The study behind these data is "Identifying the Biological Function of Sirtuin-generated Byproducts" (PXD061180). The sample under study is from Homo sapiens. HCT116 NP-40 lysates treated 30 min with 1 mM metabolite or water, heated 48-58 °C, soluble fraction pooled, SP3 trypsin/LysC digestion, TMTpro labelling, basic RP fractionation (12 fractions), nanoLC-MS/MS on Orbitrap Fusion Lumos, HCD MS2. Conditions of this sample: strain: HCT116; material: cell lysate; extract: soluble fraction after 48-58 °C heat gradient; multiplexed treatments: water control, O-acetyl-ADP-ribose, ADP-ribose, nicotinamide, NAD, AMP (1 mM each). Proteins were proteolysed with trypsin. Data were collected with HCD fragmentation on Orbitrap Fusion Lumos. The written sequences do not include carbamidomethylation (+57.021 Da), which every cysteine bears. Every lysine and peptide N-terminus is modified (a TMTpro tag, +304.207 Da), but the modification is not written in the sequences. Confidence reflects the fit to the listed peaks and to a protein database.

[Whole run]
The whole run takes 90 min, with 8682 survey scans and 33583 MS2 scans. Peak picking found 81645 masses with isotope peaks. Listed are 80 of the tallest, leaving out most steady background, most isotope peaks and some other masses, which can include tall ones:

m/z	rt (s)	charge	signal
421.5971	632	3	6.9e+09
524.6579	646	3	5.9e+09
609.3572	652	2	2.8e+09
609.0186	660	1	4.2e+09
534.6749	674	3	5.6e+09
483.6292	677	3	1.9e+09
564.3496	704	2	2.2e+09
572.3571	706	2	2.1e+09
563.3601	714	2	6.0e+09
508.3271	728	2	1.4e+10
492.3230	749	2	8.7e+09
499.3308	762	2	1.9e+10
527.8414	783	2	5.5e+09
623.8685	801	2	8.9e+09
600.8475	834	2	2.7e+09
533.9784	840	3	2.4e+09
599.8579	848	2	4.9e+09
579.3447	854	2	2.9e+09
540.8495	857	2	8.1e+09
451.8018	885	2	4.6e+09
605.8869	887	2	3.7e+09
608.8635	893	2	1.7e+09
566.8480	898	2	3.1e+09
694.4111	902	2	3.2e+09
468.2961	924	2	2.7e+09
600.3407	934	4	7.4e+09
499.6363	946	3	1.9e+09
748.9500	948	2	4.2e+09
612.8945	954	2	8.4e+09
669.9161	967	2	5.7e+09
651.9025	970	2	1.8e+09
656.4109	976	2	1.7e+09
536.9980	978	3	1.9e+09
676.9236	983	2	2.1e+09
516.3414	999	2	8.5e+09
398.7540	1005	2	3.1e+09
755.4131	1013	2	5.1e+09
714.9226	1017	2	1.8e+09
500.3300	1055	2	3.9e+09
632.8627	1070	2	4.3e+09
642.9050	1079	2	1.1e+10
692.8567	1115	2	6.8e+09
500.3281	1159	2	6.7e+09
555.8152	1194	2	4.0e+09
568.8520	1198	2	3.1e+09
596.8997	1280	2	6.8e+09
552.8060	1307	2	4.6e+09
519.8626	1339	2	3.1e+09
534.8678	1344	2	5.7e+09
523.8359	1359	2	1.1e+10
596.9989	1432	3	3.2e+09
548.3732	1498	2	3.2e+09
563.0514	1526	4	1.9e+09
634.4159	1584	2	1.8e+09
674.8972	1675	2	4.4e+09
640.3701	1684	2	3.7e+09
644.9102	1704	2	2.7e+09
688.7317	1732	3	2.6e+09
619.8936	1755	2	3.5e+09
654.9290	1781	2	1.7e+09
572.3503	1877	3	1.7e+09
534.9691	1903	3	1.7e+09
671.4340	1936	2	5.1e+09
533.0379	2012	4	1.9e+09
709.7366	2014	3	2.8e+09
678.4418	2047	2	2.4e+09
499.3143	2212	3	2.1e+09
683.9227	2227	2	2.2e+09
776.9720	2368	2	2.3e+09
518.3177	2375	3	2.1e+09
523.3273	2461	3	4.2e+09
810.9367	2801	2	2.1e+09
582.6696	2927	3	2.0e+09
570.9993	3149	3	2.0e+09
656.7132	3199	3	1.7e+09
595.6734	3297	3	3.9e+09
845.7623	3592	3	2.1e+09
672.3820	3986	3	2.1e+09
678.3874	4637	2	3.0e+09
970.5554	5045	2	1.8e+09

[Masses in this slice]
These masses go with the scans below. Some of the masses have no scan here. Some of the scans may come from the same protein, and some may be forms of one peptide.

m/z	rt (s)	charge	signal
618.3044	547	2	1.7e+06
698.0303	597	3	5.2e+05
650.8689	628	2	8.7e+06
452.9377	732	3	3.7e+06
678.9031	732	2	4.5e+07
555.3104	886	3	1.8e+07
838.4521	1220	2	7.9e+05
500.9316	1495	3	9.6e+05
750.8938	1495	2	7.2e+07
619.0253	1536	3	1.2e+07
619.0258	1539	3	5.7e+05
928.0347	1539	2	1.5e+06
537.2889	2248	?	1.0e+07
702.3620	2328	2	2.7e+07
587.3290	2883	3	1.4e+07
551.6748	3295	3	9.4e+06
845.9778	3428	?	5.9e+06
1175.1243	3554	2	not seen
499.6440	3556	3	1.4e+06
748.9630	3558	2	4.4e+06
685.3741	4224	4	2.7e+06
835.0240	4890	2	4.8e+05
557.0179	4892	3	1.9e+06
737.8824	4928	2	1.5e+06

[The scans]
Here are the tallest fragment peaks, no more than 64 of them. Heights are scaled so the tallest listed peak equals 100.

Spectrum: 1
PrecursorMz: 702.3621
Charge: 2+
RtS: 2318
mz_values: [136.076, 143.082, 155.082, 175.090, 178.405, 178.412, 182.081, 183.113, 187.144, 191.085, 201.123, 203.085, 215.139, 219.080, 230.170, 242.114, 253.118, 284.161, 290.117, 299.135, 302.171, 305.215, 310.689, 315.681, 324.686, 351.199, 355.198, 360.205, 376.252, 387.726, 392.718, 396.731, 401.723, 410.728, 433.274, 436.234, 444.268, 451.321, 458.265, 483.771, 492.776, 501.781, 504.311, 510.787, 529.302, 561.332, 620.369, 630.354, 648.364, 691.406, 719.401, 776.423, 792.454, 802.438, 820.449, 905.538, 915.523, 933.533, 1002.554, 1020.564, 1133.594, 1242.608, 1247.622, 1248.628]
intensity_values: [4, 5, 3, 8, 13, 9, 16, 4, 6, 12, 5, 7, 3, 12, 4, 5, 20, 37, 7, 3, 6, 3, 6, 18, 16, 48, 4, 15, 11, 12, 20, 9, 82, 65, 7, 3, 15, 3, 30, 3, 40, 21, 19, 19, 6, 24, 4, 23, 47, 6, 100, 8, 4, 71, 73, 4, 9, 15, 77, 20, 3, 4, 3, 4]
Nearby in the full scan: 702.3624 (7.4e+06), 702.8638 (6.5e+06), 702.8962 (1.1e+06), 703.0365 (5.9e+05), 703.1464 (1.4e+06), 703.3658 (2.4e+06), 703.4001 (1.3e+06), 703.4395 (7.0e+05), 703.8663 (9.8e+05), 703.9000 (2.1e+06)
Possible identities:
- AGAGSATLSMAY [almost certain]
Source protein: Malate dehydrogenase, mitochondrial (MDH2, P40926)
Assigned peaks: y(1) 182.081, y(2) 253.118, b(1) 376.252, b(2) 433.274, b(3) 504.311, b(4) 561.332, b(5) 648.364, b(6) 719.401, b(7) 820.449, b(8) 933.533, b(9) 1020.564, b(5)-18 630.354, b(7)-18 802.438, b(8)-18 915.523, b(9)-18 1002.554, b(10)-18 1133.594, a(5) 620.369, a(6) 691.406, a(7) 792.454, a(8) 905.538, MA-28 internal 175.090, LS-18 internal 183.113, TL-28 internal 187.144, SM-28 internal 191.085, LS internal 201.123, MA internal 203.085, TL internal 215.139, SM internal 219.080, TLS-18 internal 284.161, SMA internal 290.117, TLS internal 302.171, immonium Y 136.076, tag ion 305.215

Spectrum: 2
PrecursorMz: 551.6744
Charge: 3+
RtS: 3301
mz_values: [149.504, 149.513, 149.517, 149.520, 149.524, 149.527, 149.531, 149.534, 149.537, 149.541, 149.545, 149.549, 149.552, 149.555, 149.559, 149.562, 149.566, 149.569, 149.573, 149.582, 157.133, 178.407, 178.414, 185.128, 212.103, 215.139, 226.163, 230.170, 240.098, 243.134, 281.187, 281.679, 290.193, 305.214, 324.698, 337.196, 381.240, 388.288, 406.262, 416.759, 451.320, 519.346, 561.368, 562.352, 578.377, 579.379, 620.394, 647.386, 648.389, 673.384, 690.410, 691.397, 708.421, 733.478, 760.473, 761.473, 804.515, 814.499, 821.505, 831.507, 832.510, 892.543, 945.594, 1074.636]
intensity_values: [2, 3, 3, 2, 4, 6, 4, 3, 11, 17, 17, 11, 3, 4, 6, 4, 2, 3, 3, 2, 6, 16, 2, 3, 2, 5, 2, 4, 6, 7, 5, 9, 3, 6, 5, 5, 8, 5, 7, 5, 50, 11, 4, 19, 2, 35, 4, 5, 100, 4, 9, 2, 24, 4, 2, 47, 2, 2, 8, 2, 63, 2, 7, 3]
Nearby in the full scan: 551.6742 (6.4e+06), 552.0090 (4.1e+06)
Possible identities:
- TLEIALEQK [almost certain]
Source protein: ELKS/Rab6-interacting/CAST family member 1 (ERC1, Q8IUD2)
Assigned peaks: y(1) 451.320, y(1)^2+ 226.163, y(2) 579.379, y(2)^2+ 290.193, y(3) 708.421, y(4) 821.505, y(5) 892.543, b(1) 406.262, b(2) 519.346, b(3) 648.389, b(4) 761.473, b(5) 832.510, b(6) 945.594, b(7) 1074.636, y(2)-18 561.368, y(2)-17 562.352, y(2)-17^2+ 281.679, y(3)-18 690.410, y(3)-17 691.397, b(5)-18 814.499, a(3) 620.394, a(4) 733.478, a(5) 804.515, IA-28 internal 157.133, IA internal 185.128, LE-28 internal 215.139, LE internal 243.134, tag ion 305.214

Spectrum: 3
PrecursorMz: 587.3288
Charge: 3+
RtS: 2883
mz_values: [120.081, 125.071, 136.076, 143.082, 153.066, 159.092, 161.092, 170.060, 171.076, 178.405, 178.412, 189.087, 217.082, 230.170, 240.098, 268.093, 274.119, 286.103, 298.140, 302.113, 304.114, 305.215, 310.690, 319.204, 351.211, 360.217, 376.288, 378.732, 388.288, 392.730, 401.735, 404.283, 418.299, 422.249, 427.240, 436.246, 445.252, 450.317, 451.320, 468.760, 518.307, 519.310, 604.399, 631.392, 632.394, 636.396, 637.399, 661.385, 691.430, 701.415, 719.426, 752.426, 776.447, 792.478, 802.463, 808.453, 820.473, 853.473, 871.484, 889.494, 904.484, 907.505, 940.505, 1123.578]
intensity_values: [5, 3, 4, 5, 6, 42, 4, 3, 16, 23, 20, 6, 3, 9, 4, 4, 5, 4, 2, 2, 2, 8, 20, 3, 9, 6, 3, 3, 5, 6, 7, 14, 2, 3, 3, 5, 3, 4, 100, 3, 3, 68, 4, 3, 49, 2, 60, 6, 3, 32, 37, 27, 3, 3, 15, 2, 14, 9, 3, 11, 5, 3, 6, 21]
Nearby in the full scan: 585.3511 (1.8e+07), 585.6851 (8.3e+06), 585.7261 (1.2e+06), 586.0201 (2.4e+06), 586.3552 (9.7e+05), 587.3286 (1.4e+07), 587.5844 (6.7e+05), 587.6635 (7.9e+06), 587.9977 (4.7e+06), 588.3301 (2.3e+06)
Possible identities:
- VDLSTSTDWK [almost certain]
Source protein: ADP-ribose glycohydrolase MACROD1 (MACROD1, Q9BQ69)
Assigned peaks: y(1) 451.320, y(2) 637.399, y(2)^2+ 319.204, y(3) 752.426, y(4) 853.473, y(4)^2+ 427.240, y(5) 940.505, b(1) 404.283, b(2) 519.310, b(3) 632.394, b(4) 719.426, b(5) 820.473, b(6) 907.505, b(8) 1123.578, y(2)-17^2+ 310.690, b(4)-18 701.415, b(5)-18 802.463, b(6)-18 889.494, a(1) 376.288, a(3) 604.399, a(4) 691.430, a(5) 792.478, ST-28 internal 161.092, ST-18 internal 171.076, ST internal 189.087, TD internal 217.082, DW-28 internal 274.119, STD-18 internal 286.103, DW internal 302.113, STD internal 304.114, immonium W 159.092, tag ion 305.215

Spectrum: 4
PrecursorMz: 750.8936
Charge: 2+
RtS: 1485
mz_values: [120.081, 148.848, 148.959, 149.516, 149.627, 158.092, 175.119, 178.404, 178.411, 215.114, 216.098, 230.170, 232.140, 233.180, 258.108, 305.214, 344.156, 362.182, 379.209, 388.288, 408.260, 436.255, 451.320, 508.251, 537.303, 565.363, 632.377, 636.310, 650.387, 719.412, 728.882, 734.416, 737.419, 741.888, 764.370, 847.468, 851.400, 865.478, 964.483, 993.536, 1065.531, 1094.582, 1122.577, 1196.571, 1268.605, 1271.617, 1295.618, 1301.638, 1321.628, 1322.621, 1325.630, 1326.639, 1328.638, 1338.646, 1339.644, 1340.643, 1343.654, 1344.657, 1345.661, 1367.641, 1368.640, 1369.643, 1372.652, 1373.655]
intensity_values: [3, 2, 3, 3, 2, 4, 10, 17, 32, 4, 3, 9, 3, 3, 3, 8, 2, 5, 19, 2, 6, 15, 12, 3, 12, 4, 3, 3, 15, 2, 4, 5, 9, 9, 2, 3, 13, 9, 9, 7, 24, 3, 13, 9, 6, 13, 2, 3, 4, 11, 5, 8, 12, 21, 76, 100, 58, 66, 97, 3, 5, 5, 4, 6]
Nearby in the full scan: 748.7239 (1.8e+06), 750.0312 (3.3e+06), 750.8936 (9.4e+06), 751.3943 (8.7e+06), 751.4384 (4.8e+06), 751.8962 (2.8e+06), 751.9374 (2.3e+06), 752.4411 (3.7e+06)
Possible identities:
- MTISQQEFGR [almost certain]
Source protein: 26S proteasome non-ATPase regulatory subunit 4 (PSMD4, P55036)
Assigned peaks: y(1) 175.119, y(2) 232.140, y(3) 379.209, y(4) 508.251, y(5) 636.310, y(6) 764.370, y(7) 851.400, y(8) 964.483, y(9) 1065.531, b(1) 436.255, b(2) 537.303, b(3) 650.387, b(4) 737.419, b(5) 865.478, b(6) 993.536, b(7) 1122.577, y(1)-17 158.092, y(2)-17 215.114, y(3)-17 362.182, b(3)-18 632.377, b(4)-18 719.412, b(5)-18 847.468, a(1) 408.260, a(7) 1094.582, prec-18^2+ 741.888, SQQ internal 344.156, immonium F 120.081, tag ion 305.214

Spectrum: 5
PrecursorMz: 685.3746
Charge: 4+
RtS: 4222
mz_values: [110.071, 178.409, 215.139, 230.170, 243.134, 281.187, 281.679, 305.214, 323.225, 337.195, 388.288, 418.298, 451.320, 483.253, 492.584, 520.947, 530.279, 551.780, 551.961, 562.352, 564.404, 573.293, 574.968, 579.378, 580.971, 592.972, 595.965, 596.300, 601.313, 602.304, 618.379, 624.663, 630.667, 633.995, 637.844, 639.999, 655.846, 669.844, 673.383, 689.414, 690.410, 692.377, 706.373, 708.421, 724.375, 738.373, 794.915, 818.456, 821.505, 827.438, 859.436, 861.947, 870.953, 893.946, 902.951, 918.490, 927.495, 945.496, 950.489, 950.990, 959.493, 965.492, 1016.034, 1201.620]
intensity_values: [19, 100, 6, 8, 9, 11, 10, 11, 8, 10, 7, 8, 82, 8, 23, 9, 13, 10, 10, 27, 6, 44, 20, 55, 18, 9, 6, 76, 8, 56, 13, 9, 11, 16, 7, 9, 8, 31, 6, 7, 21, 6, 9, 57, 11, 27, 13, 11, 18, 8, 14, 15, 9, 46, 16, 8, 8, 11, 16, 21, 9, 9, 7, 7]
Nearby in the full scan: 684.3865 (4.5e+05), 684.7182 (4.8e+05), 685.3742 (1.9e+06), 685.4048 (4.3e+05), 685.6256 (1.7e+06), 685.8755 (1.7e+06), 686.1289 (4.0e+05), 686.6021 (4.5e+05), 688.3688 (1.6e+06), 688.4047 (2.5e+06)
Possible identities:
- LAEAEM(ox)HVHHLESLLEQK [almost certain]
Source protein: ELKS/Rab6-interacting/CAST family member 1 (ERC1, Q8IUD2)
Assigned peaks: y(1) 451.320, y(2) 579.378, y(3) 708.421, y(4) 821.505, b(1) 418.298, b(3) 618.379, b(4) 689.414, b(5) 818.456, b(6) 965.492, b(7)^2+ 551.780, b(8) 1201.620, b(8)^2+ 601.313, b(9)^2+ 669.844, b(10)^2+ 738.373, b(10)^3+ 492.584, b(11)^2+ 794.915, b(11)^3+ 530.279, b(12)^2+ 859.436, b(12)^3+ 573.293, b(13)^2+ 902.951, b(13)^3+ 602.304, b(14)^2+ 959.493, b(14)^3+ 639.999, b(15)^2+ 1016.034, y(2)-17 562.352, y(2)-17^2+ 281.679, y(3)-18 690.410, b(13)-18^2+ 893.946, b(14)-18^2+ 950.489, LE-28 internal 215.139, LE internal 243.134, immonium H 110.071, tag ion 305.214, b(14)-18^2+ 13C 950.990

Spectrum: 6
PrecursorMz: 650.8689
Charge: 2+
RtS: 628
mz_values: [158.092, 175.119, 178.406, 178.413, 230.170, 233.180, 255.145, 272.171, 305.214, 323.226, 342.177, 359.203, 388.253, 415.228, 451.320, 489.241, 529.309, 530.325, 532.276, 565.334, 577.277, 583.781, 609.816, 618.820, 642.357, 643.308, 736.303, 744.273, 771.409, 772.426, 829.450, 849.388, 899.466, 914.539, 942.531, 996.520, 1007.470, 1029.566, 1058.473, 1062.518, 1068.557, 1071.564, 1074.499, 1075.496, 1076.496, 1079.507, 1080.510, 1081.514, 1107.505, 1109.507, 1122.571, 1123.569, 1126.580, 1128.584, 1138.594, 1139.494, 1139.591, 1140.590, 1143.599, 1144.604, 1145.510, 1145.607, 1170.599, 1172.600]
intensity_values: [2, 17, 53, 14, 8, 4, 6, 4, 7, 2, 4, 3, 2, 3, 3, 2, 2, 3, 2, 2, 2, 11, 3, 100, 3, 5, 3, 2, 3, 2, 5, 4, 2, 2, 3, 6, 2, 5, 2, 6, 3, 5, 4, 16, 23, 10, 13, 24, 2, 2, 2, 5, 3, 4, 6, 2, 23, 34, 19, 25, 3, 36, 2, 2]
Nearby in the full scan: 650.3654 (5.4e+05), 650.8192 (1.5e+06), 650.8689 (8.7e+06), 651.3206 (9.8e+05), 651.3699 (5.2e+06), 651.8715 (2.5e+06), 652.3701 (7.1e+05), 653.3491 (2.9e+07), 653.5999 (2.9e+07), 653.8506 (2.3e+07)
Possible identities:
- PQQNGISPR [highly likely]
Source protein: Ubiquitin carboxyl-terminal hydrolase 13 (USP13, Q92995)
Assigned peaks: y(1) 175.119, y(2) 272.171, y(3) 359.203, y(5) 529.309, y(7) 771.409, y(8) 899.466, b(2) 530.325, b(4) 772.426, b(5) 829.450, b(6) 942.531, b(7) 1029.566, y(1)-17 158.092, y(2)-17 255.145, y(3)-17 342.177, a(6) 914.539, prec-17^2+ 642.357, tag ion 305.214

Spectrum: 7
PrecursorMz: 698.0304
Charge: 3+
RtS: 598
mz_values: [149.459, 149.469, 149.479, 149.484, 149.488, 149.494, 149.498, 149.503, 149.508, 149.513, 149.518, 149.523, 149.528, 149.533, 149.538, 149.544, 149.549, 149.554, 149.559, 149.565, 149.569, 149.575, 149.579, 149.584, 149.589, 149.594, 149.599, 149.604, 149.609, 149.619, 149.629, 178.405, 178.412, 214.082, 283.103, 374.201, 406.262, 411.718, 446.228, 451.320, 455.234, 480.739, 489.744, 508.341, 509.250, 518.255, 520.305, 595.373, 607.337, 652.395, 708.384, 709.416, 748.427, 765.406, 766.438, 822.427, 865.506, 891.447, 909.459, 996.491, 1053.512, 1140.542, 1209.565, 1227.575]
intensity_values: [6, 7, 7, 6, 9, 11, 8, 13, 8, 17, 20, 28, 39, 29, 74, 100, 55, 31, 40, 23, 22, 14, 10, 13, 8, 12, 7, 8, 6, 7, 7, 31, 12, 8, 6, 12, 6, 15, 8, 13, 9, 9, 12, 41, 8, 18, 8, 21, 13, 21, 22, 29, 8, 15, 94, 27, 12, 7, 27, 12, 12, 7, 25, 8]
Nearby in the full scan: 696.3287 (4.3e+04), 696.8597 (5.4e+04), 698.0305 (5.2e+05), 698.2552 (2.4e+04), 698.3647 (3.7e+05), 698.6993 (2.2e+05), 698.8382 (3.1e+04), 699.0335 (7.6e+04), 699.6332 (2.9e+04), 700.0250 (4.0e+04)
Possible identities:
- TNSTGGSSGSSVGGGSGK [almost certain]
Source protein: ELKS/Rab6-interacting/CAST family member 1 (ERC1, Q8IUD2)
Assigned peaks: y(1) 451.320, y(2) 508.341, y(3) 595.373, y(4) 652.395, y(5) 709.416, y(6) 766.438, y(7) 865.506, b(1) 406.262, b(2) 520.305, b(3) 607.337, b(4) 708.384, b(5) 765.406, b(6) 822.427, b(7) 909.459, b(8) 996.491, b(9) 1053.512, b(10) 1140.542, b(11) 1227.575, y(6)-18 748.427, b(7)-18 891.447, b(11)-18 1209.565

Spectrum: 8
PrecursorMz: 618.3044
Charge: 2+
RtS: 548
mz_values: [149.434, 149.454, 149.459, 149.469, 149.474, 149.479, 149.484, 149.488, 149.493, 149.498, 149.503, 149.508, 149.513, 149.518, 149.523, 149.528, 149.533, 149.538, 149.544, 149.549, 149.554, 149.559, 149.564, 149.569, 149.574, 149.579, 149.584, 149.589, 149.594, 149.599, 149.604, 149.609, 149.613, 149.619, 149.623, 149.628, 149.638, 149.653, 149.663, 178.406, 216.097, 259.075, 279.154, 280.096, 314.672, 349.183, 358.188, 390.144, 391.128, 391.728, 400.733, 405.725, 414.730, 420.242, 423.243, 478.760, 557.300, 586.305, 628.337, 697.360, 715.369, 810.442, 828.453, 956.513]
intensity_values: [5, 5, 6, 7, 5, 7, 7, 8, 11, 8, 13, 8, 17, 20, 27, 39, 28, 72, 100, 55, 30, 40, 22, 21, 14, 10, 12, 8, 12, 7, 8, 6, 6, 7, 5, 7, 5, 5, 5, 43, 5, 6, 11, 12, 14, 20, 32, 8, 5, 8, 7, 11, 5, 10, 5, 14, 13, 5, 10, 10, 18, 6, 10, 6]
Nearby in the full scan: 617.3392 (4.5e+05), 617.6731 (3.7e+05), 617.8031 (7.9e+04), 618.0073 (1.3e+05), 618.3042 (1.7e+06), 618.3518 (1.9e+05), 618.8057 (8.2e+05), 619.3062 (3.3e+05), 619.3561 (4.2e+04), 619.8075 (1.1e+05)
Possible identities:
- DHASIQM(ox)N [almost certain]
Source protein: Small ribosomal subunit protein eS21 (RPS21, P63220)
Assigned peaks: y(2) 280.096, b(1) 420.242, b(2) 557.300, b(3) 628.337, b(4) 715.369, b(4)^2+ 358.188, b(5) 828.453, b(5)^2+ 414.730, b(6) 956.513, b(6)^2+ 478.760, y(2)-64 216.097, y(3)-18 390.144, y(3)-17 391.128, b(4)-18 697.360, b(4)-18^2+ 349.183, b(5)-18 810.442, b(5)-18^2+ 405.725, prec-64^2+ 586.305

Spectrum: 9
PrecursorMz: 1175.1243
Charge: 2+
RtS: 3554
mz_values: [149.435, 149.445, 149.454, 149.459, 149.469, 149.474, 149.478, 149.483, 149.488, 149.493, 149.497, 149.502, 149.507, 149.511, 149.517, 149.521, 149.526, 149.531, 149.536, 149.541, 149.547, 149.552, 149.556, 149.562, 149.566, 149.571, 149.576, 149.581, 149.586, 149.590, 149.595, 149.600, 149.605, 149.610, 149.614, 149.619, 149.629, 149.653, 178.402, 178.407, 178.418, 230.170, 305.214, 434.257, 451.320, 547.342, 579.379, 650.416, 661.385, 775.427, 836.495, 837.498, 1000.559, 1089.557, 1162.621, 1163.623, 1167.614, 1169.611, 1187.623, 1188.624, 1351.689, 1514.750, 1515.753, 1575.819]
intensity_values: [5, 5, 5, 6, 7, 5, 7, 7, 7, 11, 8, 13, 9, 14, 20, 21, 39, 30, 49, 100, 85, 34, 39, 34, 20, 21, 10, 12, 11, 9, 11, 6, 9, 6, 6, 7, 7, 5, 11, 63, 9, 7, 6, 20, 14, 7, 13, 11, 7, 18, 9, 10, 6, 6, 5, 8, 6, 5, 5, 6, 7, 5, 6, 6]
Possible identities:
- EINNPESVYYWAQK [highly likely]
Source protein: Deoxyhypusine synthase (DHPS, P49366)
Assigned peaks: y(1) 451.320, y(2) 579.379, y(3) 650.416, y(4) 836.495, y(6) 1162.621, b(1) 434.257, b(2) 547.342, b(3) 661.385, b(4) 775.427, b(8) 1187.623, b(8)-18 1169.611, tag ion 305.214, b(8) 13C 1188.624

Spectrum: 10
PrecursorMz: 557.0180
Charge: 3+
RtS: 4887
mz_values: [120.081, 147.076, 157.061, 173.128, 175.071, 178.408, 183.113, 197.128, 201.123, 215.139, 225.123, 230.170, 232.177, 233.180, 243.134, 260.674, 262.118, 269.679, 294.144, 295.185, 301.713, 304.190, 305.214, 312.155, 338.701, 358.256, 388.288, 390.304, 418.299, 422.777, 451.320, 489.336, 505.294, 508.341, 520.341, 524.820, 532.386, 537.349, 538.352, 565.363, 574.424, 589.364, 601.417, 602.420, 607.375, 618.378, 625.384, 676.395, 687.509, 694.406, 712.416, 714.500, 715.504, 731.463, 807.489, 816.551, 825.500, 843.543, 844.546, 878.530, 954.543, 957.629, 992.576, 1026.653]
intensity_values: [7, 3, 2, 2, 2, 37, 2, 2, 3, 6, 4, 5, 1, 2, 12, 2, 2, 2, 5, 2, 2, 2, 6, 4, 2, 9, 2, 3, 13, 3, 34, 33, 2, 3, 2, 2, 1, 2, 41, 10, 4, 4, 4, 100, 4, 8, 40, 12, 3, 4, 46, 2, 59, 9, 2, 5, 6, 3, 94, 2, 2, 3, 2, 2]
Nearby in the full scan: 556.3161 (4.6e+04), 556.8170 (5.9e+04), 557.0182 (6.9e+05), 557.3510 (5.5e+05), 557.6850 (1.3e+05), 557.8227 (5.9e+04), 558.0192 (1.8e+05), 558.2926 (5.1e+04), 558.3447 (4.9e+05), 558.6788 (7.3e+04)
Possible identities:
- IALLELSSSK [almost certain]
Source protein: ELKS/Rab6-interacting/CAST family member 1 (ERC1, Q8IUD2)
Assigned peaks: y(1) 451.320, y(2) 538.352, y(2)^2+ 269.679, y(3) 625.384, y(4) 712.416, y(5) 825.500, y(6) 954.543, b(1) 418.299, b(2) 489.336, b(3) 602.420, b(4) 715.504, b(5) 844.546, b(6) 957.629, y(2)-18 520.341, y(2)-18^2+ 260.674, y(3)-18 607.375, y(3)-18^2+ 304.190, y(4)-18 694.406, y(5)-18 807.489, b(7)-18 1026.653, a(1) 390.304, a(3) 574.424, a(4) 687.509, a(5) 816.551, SS-28 internal 147.076, SS-18 internal 157.061, LS-28 internal 173.128, SS internal 175.071, LS-18 internal 183.113, LS internal 201.123, LE-28 internal 215.139, LE-18 internal 225.123, LE internal 243.134, tag ion 305.214

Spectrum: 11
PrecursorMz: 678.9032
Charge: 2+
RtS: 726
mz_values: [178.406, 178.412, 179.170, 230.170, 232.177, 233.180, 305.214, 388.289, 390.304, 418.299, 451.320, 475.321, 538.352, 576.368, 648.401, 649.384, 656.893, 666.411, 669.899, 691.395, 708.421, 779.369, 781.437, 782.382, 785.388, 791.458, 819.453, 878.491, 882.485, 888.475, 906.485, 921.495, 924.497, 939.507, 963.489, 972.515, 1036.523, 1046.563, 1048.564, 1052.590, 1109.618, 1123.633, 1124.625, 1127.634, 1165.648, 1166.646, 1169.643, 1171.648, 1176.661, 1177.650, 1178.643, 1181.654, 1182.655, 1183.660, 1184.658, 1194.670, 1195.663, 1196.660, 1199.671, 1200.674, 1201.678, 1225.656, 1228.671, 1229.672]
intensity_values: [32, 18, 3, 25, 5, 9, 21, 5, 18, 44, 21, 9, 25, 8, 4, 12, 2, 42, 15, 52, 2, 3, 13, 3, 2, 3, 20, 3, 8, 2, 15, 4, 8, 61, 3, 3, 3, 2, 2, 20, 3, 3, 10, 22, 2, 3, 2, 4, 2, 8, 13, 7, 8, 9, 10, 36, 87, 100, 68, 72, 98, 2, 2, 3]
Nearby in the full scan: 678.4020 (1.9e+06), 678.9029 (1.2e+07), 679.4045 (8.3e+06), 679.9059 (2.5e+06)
Possible identities:
- LGTDQSK [almost certain]
Source protein: S-formylglutathione hydrolase (ESD, P10768)
Assigned peaks: y(1) 451.320, y(2) 538.352, y(3) 666.411, y(4) 781.437, y(5) 882.485, y(6) 939.507, b(1) 418.299, b(2) 475.321, b(3) 576.368, b(4) 691.395, b(5) 819.453, b(6) 906.485, y(3)-18 648.401, y(3)-17 649.384, y(6)-18 921.495, b(6)-18 888.475, a(1) 390.304, a(5) 791.458, a(6) 878.491, prec-18^2+ 669.899, tag ion 305.214

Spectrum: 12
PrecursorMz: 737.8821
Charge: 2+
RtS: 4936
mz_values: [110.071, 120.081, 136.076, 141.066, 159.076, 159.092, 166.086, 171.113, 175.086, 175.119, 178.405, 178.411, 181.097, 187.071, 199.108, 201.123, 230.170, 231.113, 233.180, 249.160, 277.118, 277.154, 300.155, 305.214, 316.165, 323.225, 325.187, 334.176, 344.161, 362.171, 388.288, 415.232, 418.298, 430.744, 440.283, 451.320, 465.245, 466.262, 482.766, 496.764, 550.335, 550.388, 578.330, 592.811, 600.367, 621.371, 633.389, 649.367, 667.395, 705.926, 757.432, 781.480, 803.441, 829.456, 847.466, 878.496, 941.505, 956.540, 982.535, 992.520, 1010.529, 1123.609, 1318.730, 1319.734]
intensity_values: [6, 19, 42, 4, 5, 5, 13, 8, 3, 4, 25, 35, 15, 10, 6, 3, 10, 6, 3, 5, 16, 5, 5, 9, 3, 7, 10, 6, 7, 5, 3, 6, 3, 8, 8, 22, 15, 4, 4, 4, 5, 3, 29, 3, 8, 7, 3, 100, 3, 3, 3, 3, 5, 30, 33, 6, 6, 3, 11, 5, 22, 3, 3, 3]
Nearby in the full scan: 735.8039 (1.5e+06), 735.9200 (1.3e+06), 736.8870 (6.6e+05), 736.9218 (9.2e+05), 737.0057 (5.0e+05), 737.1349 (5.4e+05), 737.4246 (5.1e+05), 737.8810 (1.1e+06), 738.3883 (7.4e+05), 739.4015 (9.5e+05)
Possible identities:
- CLAPTYLGEF [almost certain]
Source protein: Deoxyhypusine synthase (DHPS, P49366)
Assigned peaks: y(1) 166.086, b(1) 465.245, b(2) 578.330, b(3) 649.367, b(5) 847.466, b(6) 1010.529, b(7) 1123.609, y(2)-18 277.118, b(5)-18 829.456, b(6)-18 992.520, a(2) 550.335, a(3) 621.371, a(6) 982.535, GE-28 internal 159.076, LG internal 171.113, PT-18 internal 181.097, GE internal 187.071, PT internal 199.108, YL-28 internal 249.160, YL internal 277.154, LGE internal 300.155, YLG internal 334.176, PTY-18 internal 344.161, PTY internal 362.171, immonium F 120.081, immonium Y 136.076, tag ion 305.214

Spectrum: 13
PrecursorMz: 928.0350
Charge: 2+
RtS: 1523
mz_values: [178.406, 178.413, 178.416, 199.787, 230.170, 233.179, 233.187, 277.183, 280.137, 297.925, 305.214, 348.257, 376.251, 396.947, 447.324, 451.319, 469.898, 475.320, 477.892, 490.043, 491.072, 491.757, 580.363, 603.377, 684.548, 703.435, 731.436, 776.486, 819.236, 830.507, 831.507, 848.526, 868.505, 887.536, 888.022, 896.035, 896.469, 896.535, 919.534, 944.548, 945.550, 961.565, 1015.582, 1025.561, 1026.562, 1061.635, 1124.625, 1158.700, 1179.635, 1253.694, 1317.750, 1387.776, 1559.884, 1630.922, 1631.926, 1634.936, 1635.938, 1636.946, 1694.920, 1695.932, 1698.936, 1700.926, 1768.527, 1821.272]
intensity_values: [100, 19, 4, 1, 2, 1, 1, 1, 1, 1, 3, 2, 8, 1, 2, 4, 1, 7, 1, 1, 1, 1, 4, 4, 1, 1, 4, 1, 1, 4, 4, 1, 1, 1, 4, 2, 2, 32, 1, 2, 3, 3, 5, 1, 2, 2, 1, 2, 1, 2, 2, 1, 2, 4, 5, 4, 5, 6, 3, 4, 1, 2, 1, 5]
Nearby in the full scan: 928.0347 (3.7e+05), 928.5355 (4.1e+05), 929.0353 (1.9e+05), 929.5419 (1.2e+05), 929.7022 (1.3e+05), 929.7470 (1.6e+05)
Possible identities:
- AVQQVNAM(ox)IEK [almost certain]
Source protein: Deoxyhypusine synthase (DHPS, P49366)
Assigned peaks: y(1) 451.319, y(2) 580.363, y(6) 1025.561, y(7) 1124.625, b(1) 376.251, b(2) 475.320, b(3) 603.377, b(4) 731.436, b(5) 830.507, b(6) 944.548, b(7) 1015.582, y(4)-64 776.486, y(6)-64 961.565, a(1) 348.257, a(2) 447.324, prec-64^2+ 896.035, tag ion 305.214

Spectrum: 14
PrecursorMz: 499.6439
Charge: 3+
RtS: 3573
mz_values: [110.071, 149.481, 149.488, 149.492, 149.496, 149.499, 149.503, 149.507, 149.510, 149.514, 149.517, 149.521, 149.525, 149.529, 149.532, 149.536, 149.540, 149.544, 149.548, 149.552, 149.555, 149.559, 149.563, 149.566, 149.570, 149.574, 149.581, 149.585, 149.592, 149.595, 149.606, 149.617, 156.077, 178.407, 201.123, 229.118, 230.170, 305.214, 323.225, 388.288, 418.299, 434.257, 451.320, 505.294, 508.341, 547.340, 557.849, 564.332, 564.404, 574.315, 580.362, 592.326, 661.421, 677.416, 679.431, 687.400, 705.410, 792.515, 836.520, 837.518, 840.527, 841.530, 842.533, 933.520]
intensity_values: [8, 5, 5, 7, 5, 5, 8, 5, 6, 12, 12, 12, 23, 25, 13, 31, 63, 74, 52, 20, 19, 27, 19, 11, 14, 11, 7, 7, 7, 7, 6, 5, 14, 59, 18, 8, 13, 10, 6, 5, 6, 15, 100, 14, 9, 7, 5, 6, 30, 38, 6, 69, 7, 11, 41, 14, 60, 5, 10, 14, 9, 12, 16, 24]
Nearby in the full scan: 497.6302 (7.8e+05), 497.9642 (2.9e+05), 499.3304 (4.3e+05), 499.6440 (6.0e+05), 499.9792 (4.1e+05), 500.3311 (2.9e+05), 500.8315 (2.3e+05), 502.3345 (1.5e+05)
Possible identities:
- EASLLDLK [almost certain]
Source protein: ELKS/Rab6-interacting/CAST family member 1 (ERC1, Q8IUD2)
Assigned peaks: y(1) 451.320, y(2) 564.404, y(3) 679.431, y(4) 792.515, b(1) 434.257, b(2) 505.294, b(3) 592.326, b(4) 705.410, b(6) 933.520, y(3)-18 661.421, b(3)-18 574.315, b(4)-18 687.400, a(3) 564.332, a(4) 677.416, tag ion 305.214

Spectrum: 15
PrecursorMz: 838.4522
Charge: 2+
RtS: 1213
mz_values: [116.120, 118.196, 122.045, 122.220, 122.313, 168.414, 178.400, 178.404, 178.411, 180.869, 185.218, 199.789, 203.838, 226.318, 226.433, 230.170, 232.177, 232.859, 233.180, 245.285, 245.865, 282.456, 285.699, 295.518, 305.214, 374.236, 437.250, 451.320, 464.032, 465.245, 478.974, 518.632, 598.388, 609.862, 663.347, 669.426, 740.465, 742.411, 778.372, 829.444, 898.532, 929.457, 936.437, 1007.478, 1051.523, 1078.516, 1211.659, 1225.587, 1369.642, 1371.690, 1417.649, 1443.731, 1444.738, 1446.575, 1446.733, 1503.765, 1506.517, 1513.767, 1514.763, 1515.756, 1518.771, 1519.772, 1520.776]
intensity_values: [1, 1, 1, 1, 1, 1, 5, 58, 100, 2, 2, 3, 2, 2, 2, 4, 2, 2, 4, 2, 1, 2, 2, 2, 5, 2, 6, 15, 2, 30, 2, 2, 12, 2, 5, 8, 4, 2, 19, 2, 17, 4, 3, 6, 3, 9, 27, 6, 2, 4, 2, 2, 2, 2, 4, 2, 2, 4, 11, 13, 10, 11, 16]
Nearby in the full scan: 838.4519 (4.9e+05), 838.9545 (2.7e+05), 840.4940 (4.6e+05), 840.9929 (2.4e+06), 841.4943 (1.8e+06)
Possible identities:
- CPTDGTAAFK [almost certain]
Source protein: Latent-transforming growth factor beta-binding protein 3 (LTBP3, Q9NS15)
Assigned peaks: y(1) 451.320, y(2) 598.388, y(3) 669.426, y(4) 740.465, y(6) 898.532, y(9) 1211.659, b(1) 465.245, b(3) 663.347, b(4) 778.372, b(6) 936.437, b(7) 1007.478, b(8) 1078.516, b(9) 1225.587, a(1) 437.250, prec-18^2+ 829.444, tag ion 305.214

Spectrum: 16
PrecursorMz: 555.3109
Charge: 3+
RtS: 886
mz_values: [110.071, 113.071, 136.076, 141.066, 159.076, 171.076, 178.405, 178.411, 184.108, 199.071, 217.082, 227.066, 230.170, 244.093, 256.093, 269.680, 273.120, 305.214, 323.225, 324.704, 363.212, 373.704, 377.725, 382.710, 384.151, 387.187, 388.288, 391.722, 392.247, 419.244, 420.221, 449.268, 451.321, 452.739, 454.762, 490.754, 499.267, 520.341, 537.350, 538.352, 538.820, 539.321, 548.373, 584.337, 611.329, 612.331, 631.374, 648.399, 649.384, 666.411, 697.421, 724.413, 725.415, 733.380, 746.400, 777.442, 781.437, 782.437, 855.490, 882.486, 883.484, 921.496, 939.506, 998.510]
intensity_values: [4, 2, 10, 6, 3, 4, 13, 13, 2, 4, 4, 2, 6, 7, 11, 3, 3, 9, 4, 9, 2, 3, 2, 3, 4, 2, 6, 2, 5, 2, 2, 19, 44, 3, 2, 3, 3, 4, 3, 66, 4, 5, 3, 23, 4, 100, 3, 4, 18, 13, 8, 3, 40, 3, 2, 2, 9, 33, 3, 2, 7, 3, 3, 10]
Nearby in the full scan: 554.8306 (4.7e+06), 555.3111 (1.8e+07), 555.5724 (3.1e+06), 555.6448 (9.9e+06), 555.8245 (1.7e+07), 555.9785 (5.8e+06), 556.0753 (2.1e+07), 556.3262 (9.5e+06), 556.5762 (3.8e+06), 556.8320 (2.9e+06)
Compared with scan 11, this peptide measures about 307.12 Da heavier. The peaks in common include that scan's y(1), y(2), y(3), y(4), y(5) and y(6). Moved by the same mass: scan 11's b(1) to 725.415 (b(4) here), b(2) to 782.437 (b(5) here), b(3) to 883.484 (b(6) here), b(4) to 998.510 (b(7) here).
Possible identities:
- SGYLGTDQSK [almost certain]
Source protein: S-formylglutathione hydrolase (ESD, P10768)
Assigned peaks: y(1) 451.321, y(2) 538.352, y(2)^2+ 269.680, y(3) 666.411, y(4) 781.437, y(5) 882.486, y(6) 939.506, b(1) 392.247, b(2) 449.268, b(3) 612.331, b(4) 725.415, b(5) 782.437, b(6) 883.484, b(7) 998.510, y(2)-18 520.341, y(3)-18 648.399, y(3)-17 649.384, y(3)-18^2+ 324.704, y(4)-17^2+ 382.710, y(6)-18 921.496, a(3) 584.337, a(4) 697.421, a(6) 855.490, GT-18 internal 141.066, GT internal 159.076, TD-18 internal 199.071, TD internal 217.082, DQ internal 244.093, LGTD internal 387.187, immonium Y 136.076, tag ion 305.214

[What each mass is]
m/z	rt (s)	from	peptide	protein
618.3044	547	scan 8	DHASIQM(ox)N	RPS21
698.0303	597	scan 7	TNSTGGSSGSSVGGGSGK	ERC1
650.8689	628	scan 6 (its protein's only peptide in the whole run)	PQQNGISPR	USP13 (rests on one peptide)
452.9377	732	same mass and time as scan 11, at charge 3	LGTDQSK	ESD
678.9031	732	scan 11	LGTDQSK	ESD
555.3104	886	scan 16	SGYLGTDQSK	ESD
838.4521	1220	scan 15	CPTDGTAAFK	LTBP3
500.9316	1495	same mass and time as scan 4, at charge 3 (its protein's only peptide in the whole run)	MTISQQEFGR	PSMD4 (rests on one peptide)
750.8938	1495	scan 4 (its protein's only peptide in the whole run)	MTISQQEFGR	PSMD4 (rests on one peptide)
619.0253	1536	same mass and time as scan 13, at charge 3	AVQQVNAM(ox)IEK	DHPS
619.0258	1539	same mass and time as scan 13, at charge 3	AVQQVNAM(ox)IEK	DHPS
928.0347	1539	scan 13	AVQQVNAM(ox)IEK	DHPS
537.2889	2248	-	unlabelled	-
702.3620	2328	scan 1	AGAGSATLSMAY	MDH2
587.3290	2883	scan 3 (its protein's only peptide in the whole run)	VDLSTSTDWK	MACROD1 (rests on one peptide)
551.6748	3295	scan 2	TLEIALEQK	ERC1
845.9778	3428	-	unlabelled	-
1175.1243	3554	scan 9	EINNPESVYYWAQK	DHPS
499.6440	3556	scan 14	EASLLDLK	ERC1
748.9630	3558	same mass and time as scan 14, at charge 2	EASLLDLK	ERC1
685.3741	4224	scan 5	LAEAEM(ox)HVHHLESLLEQK	ERC1
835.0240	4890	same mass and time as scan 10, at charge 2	IALLELSSSK	ERC1
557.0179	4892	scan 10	IALLELSSSK	ERC1
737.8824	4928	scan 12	CLAPTYLGEF	DHPS

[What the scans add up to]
- Scans 2, 5, 7, 10 and 14: 5 peptides of ELKS/Rab6-interacting/CAST family member 1 (ERC1, Q8IUD2). These scans cover residues 35-52, 336-353, 672-679, 698-706 and 942-951 of its 1116 residues.
- Scans 9, 12 and 13: 3 peptides of Deoxyhypusine synthase (DHPS, P49366). These scans cover residues 62-72, 142-151 and 213-226 of its 369 residues.
- Scans 11 and 16: 2 peptides of S-formylglutathione hydrolase (ESD, P10768). These scans cover residues 189-198 of its 282 residues.